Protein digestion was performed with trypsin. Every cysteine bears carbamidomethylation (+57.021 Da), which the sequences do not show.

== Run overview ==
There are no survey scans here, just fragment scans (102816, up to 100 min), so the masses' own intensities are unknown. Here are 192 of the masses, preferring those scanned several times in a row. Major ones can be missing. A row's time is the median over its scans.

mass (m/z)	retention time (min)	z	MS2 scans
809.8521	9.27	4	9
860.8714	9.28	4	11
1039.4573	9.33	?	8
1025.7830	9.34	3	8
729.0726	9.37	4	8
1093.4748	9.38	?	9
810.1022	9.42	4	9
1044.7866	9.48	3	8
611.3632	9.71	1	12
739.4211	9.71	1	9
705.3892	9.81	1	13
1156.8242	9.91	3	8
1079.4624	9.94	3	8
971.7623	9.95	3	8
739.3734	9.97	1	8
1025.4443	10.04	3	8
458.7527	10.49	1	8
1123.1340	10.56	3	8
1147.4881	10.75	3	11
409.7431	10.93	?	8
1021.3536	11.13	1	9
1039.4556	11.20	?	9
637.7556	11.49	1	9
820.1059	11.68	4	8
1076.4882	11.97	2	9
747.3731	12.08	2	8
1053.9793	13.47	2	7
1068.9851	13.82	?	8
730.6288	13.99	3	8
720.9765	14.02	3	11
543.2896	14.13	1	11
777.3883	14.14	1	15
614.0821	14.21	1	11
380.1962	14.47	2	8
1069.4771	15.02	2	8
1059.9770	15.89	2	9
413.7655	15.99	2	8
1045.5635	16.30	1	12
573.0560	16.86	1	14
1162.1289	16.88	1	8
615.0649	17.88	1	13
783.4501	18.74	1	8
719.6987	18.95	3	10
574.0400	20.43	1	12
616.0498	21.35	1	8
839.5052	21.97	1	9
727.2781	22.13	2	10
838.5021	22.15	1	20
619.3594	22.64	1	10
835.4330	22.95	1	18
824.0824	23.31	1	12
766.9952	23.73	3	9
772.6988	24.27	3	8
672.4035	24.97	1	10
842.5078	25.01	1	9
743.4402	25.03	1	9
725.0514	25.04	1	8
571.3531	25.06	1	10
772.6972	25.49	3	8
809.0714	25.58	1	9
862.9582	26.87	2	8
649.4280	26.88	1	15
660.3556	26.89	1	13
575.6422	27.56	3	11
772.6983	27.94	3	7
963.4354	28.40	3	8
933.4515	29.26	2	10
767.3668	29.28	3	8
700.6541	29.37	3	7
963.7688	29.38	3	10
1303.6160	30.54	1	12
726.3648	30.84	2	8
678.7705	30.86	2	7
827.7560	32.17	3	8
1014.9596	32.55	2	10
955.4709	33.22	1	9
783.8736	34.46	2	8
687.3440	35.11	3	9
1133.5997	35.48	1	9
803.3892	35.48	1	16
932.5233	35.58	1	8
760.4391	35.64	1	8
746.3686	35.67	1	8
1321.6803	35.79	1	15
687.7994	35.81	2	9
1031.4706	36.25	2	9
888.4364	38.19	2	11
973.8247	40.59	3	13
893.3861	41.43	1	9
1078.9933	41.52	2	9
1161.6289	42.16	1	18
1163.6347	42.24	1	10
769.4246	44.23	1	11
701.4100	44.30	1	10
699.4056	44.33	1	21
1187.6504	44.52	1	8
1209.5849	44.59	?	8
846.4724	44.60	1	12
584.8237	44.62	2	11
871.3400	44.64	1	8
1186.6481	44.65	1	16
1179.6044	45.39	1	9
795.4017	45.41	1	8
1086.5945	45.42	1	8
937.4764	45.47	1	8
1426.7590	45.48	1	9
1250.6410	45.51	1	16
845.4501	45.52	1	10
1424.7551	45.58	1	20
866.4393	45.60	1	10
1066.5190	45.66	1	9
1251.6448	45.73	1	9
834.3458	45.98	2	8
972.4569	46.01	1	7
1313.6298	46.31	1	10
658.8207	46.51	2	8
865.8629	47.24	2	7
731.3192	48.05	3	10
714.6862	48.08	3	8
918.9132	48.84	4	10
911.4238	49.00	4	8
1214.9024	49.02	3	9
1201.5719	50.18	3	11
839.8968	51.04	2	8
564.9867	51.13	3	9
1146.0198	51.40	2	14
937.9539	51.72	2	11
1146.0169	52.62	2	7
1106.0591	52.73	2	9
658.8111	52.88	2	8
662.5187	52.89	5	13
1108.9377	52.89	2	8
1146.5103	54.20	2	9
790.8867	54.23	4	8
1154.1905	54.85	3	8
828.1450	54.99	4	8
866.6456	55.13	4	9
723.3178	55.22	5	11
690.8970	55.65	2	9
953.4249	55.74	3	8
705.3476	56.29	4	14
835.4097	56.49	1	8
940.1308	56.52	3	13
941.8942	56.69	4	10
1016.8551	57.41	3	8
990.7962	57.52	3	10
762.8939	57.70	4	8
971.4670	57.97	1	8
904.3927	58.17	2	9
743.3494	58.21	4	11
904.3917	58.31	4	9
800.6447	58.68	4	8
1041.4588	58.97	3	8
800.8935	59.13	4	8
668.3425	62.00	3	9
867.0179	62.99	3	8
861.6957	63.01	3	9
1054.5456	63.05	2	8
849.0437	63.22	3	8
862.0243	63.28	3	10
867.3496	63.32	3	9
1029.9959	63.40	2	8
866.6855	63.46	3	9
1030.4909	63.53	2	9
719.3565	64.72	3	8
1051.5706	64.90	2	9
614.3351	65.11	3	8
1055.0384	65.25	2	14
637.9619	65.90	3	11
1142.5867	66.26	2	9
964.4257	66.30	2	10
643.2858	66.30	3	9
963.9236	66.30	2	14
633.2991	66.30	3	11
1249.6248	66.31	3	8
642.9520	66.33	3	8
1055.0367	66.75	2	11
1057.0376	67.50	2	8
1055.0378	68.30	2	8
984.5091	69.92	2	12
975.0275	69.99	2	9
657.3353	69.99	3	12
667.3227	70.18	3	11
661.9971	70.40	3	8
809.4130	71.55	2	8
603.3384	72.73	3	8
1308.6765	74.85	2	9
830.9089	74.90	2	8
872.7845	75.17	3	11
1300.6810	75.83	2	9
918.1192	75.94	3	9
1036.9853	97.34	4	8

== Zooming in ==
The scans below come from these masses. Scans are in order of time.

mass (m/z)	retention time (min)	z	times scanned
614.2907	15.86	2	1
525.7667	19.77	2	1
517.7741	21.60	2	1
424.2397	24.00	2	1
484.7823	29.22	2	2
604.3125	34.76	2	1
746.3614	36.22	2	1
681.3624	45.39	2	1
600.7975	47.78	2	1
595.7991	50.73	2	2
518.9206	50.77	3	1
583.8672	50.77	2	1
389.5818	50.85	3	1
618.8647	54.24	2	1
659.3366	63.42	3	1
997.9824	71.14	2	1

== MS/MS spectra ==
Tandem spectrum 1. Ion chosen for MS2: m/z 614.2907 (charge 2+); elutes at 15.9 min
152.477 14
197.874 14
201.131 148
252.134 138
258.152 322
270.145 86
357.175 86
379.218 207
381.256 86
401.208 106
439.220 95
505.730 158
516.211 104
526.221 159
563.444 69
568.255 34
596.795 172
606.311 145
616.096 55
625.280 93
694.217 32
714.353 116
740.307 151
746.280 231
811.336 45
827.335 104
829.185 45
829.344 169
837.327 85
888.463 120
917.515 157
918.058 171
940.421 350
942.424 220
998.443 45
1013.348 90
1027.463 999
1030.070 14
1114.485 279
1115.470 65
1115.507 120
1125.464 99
Assignment: ISSLSDGEYEK (very strong, 99%)
Annotated peaks:
- 1027.463: y(9)
- 940.421: y(8)
- 1114.485: y(10)
- 740.307: y(6)
- 827.335: y(7)
- 439.220: y(3)
- 625.280: y(5)
- 270.145: b(3)-18
- 568.255: y(4)

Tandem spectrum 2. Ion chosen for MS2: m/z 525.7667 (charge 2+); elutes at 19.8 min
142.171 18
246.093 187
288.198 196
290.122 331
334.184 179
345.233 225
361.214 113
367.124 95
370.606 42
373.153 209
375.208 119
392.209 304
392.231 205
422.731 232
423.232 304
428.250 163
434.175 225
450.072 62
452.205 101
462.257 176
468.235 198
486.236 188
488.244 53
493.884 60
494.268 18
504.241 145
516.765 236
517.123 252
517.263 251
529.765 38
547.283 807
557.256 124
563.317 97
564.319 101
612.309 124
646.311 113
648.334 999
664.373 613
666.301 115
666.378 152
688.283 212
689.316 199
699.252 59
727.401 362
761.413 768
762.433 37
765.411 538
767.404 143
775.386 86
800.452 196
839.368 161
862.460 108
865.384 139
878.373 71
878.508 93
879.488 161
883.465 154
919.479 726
Assignment: MGTLTSDVAR (very strong, 99%)
Annotated peaks:
- 648.334: y(6)
- 547.283: y(5)
- 761.413: y(7)
- 919.479: y(9)
- 290.122: b(3)
- 517.263: prec-18^2+ M+1
- 516.765: prec-18^2+
- 422.731: y(8)-18^2+
- 486.236: b(5)-18
- 504.241: b(5)
- 862.460: y(8)

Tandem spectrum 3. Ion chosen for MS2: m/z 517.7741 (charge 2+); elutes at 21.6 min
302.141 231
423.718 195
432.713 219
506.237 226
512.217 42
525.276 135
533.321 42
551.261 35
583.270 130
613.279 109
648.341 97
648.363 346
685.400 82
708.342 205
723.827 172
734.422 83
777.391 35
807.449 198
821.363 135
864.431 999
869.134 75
Assignment: GLSEDVSISK (strong, 85%) / another sequence or form (very weak, 15%)
Annotated peaks:
- 864.431: y(8)
- 648.363: y(6)
- 432.713: y(8)^2+
- 423.718: y(8)-18^2+
- 583.270: b(6)-18
- 533.321: y(5)
- 777.391: y(7)

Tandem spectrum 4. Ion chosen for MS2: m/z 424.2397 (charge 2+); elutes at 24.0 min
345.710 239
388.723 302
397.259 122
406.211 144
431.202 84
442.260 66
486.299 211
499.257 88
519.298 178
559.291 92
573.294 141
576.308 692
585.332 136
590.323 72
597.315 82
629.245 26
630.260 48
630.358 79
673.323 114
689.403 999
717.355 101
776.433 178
Assignment: ASLGLMQK (very strong, 99%)
Annotated peaks:
- 689.403: y(6)
- 576.308: y(5)
- 388.723: y(7)^2+
- 519.298: y(4)
- 776.433: y(7)
- 406.211: y(3)
- 559.291: y(5)-17
- 442.260: b(5)

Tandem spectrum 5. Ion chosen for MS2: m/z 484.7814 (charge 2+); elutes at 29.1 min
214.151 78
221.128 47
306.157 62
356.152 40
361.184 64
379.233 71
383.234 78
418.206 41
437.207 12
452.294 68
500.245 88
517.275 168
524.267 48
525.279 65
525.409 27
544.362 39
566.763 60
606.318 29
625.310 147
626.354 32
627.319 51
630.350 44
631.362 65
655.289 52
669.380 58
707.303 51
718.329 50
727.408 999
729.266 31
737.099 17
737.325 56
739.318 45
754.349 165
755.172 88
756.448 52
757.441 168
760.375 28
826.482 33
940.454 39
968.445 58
Assignment: AAVPLVGDAR (very strong, 99%)
Annotated peaks:
- 727.408: y(7)
- 517.275: y(5)
- 500.245: y(5)-17
- 361.184: y(3)
- 418.206: y(4)
- 826.482: y(8)

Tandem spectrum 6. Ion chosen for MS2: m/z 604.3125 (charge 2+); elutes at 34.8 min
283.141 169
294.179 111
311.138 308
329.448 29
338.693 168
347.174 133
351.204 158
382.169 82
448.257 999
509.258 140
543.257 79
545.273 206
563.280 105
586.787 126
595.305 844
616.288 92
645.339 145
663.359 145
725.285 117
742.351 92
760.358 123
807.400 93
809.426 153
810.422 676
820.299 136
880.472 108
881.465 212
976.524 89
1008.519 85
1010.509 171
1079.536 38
Assignment: QAQAFVDPGFK (very strong, 99%)
Annotated peaks:
- 448.257: y(4)
- 595.305: prec-18^2+
- 311.138: b(3)-17
- 545.273: y(5)-18
- 351.204: y(3)
- 809.426: y(7)
- 645.339: b(6)
- 347.174: int QAF
- 760.358: b(7)
- 294.179: y(2)
- 880.472: y(8)
- 563.280: y(5)
- 742.351: b(7)-18
- 1008.519: y(9)
- 382.169: b(4)-17
- 1079.536: y(10)

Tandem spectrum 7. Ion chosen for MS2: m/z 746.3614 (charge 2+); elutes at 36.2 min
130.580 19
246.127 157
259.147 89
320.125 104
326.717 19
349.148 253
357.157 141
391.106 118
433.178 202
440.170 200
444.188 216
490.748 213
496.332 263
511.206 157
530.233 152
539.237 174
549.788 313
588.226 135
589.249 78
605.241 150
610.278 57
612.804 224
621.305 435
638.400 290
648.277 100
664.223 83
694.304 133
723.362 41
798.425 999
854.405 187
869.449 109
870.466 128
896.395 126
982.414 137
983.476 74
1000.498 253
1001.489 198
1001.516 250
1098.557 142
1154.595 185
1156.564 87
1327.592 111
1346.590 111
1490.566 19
Assignment: SYSGPMACAAHVLK (very strong, 99%)
Annotated peaks:
- 798.425: y(7)
- 621.305: y(12)^2+
- 638.400: y(6)
- 496.332: y(4)
- 1000.498: y(9)
- 612.804: y(12)-17^2+
- 440.170: int CAAH
- 1154.595: y(11)
- 605.241: b(6)-18
- 357.157: int GPMA
- 1327.592: b(13)-18
- 869.449: y(8)
- 320.125: b(3)-18
- 983.476: y(9)-17

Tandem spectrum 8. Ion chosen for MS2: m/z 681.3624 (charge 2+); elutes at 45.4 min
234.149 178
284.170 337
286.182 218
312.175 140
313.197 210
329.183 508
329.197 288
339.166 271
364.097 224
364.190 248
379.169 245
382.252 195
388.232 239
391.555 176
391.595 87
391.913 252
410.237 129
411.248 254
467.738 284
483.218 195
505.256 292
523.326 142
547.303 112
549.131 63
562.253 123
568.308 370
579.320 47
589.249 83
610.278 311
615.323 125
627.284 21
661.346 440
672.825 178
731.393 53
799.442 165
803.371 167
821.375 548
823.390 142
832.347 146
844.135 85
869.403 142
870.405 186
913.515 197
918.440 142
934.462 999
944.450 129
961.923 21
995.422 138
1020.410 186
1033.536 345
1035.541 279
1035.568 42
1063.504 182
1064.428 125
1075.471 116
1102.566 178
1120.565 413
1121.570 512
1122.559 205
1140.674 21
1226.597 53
Assignment: AAVSVICNALESK (very strong, 99%)
Annotated peaks:
- 934.462: y(8)
- 821.375: y(7)
- 1121.570: y(10) M+1
- 329.183: b(4)
- 661.346: y(6)
- 1120.565: y(10)
- 1033.536: y(9)
- 467.738: y(8)^2+
- 234.149: y(2)
- 1102.566: y(10)-18
- 803.371: y(7)-18
- 523.326: b(6)-18
- 869.403: b(9)-17
- 410.237: b(5)-18
- 547.303: y(5)

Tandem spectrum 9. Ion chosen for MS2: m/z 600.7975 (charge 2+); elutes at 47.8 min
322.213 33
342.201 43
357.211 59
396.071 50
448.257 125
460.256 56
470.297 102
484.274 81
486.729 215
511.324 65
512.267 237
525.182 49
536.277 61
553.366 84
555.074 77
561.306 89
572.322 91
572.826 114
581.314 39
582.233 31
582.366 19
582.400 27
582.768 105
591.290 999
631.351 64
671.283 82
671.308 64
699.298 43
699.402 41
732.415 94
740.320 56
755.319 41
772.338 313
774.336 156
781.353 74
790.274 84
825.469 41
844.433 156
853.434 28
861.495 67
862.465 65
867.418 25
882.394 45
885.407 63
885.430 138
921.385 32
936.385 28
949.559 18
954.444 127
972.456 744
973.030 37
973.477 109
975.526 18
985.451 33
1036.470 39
Assignment: no reliable match

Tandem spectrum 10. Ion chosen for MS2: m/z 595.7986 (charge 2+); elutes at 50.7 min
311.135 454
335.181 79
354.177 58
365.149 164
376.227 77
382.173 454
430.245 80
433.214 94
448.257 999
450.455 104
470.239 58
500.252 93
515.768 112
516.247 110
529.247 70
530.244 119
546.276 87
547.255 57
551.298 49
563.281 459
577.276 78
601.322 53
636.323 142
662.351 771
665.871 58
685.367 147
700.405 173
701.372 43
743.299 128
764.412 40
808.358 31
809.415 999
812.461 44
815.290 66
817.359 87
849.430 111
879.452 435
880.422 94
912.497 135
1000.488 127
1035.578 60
Compared with scan 6, the neutral mass is about 17.03 Da lighter. The peaks in common include scan 6's y(4), y(5) and y(7).
Assignment: [-17.0265]-QAQAFVDPGFK (very strong, 99%)
Annotated peaks:
- 448.257: y(4)
- 809.415: y(7)
- 662.351: y(6)
- 563.281: y(5)
- 311.135: b(3)
- 382.173: b(4)
- 365.149: b(4)-17
- 430.245: y(4)-18
- 529.247: b(5)
- 354.177: a(4)

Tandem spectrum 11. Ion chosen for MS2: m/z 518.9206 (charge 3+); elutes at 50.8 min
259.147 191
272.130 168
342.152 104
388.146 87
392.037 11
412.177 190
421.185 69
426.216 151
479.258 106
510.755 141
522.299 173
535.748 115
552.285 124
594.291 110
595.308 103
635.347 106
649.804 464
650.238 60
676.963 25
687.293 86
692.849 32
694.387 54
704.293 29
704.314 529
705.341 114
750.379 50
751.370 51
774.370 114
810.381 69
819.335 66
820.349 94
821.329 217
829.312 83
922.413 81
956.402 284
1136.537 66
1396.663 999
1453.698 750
Assignment: TGVDLLHDPWCNK (very strong, 99%)
Annotated peaks:
- 1396.663: y(11)
- 1453.698: y(12)
- 704.314: y(5)
- 956.402: y(7)
- 426.216: b(8)^2+
- 479.258: int DLLH
- 687.293: y(5)-17
- 421.185: y(3)
- 819.335: y(6)

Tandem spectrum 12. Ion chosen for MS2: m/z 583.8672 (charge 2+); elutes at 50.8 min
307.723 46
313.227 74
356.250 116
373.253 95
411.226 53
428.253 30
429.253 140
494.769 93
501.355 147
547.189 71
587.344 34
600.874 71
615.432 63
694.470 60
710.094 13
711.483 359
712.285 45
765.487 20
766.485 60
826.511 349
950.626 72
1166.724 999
Assignment: GGIIDPLKVVR (very strong, 99%)
Annotated peaks:
- 1166.724: prec
- 711.483: y(6)
- 826.511: y(7)
- 501.355: y(4)
- 356.250: y(6)^2+
- 373.253: y(3)
- 694.470: y(6)-17
- 307.723: y(5)^2+

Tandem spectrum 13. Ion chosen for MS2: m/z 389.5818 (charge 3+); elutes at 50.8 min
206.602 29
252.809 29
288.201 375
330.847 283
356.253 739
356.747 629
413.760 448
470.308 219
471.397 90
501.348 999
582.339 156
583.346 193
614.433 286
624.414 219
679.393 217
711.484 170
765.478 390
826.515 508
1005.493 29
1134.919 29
The same neutral mass as scan 12, at another charge and at about the same time. Shared peaks include that scan's y(4), y(6), y(6)^2+ and y(7).
Assignment: GGIIDPLKVVR (very strong, 99%)
Annotated peaks:
- 501.348: y(4)
- 356.253: y(6)^2+
- 826.515: y(7)
- 413.760: y(7)^2+
- 614.433: y(5)
- 470.308: y(8)^2+
- 711.484: y(6)

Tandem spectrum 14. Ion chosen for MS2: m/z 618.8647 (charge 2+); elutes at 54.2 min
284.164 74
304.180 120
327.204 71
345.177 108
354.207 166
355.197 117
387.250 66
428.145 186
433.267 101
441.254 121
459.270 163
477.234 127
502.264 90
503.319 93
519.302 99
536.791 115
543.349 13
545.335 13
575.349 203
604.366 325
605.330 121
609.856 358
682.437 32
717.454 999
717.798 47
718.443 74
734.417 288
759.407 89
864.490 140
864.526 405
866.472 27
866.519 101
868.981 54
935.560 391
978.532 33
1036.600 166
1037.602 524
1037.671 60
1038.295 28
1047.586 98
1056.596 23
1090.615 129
Assignment: SLTAFLTDKIK (very strong, 99%)
Annotated peaks:
- 717.454: y(6)
- 864.526: y(7)
- 935.560: y(8)
- 609.856: prec-18^2+
- 604.366: y(5)
- 734.417: b(7)
- 575.349: y(10)^2+
- 1036.600: y(9)
- 459.270: y(8)-18^2+
- 1090.615: b(10)
- 477.234: int FLTD
- 355.197: b(4)-18
- 345.177: int TDK
- 503.319: y(4)
- 502.264: b(5)-18
- 284.164: b(3)-18

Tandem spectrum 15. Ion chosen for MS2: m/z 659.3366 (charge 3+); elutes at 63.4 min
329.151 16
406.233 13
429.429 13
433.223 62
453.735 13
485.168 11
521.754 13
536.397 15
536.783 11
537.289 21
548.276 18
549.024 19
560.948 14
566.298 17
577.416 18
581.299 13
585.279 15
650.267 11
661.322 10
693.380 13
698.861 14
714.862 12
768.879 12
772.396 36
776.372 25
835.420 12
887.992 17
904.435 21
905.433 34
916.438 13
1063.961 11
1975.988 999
Assignment: [-17.0265]-QIAHFLLEHGADINATDK (strong, 90%)
Annotated peaks:
- 1975.988: prec
- 433.223: b(4)
- 772.396: y(14)^2+
- 776.372: y(7)
- 904.435: y(9)
- 548.276: y(5)
- 698.861: y(13)^2+
- 693.380: b(6)
- 714.862: b(13)^2+
- 536.783: b(9)^2+

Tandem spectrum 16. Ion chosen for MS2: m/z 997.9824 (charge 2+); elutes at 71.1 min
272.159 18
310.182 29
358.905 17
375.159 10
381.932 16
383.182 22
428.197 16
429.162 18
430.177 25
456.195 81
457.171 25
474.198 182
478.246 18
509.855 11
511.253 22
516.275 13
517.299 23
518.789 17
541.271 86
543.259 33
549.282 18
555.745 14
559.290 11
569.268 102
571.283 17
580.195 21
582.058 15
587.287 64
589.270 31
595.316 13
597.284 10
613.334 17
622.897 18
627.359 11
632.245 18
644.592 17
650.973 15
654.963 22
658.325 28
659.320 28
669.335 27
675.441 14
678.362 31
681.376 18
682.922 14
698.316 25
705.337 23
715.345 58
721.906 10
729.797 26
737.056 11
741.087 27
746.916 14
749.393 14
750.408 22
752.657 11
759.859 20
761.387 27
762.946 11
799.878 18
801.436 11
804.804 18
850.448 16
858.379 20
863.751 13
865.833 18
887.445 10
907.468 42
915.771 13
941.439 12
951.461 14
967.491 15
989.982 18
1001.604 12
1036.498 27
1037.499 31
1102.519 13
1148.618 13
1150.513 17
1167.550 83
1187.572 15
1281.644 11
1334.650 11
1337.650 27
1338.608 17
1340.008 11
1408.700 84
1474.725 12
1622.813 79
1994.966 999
Assignment: [-17.0265]-QFNTIAGLMEGTARPDYK (very strong, 99%)
Annotated peaks:
- 1994.966: prec
- 474.198: b(4)
- 569.268: b(5)-18
- 1408.700: y(13)
- 1167.550: y(10)
- 456.195: b(4)-18
- 1622.813: y(15)
- 587.287: b(5)
- 715.345: b(7)
- 907.468: y(8)
- 678.362: y(5)
- 1037.499: y(9) M+1
- 310.182: y(2)
- 658.325: b(6)
- 761.387: y(14)^2+
- 1036.498: y(9)
- 1337.650: y(12)
- 669.335: y(12)^2+
- 698.316: b(7)-17
- 457.171: b(4)-17
- 1150.513: y(10)-17
- 850.448: y(7)
- 749.393: y(6)
- 559.290: a(5)

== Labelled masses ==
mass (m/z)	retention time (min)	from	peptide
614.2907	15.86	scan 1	ISSLSDGEYEK
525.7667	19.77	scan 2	MGTLTSDVAR
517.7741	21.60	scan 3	GLSEDVSISK
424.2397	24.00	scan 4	ASLGLMQK
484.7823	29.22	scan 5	AAVPLVGDAR
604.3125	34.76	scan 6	QAQAFVDPGFK
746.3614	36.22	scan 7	SYSGPMACAAHVLK
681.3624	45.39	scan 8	AAVSVICNALESK
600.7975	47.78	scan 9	unknown
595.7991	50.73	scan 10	[-17.0265]-QAQAFVDPGFK
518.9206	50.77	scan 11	TGVDLLHDPWCNK
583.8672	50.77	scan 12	GGIIDPLKVVR
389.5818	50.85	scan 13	GGIIDPLKVVR
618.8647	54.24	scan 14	SLTAFLTDKIK
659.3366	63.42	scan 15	[-17.0265]-QIAHFLLEHGADINATDK
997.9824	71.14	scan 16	[-17.0265]-QFNTIAGLMEGTARPDYK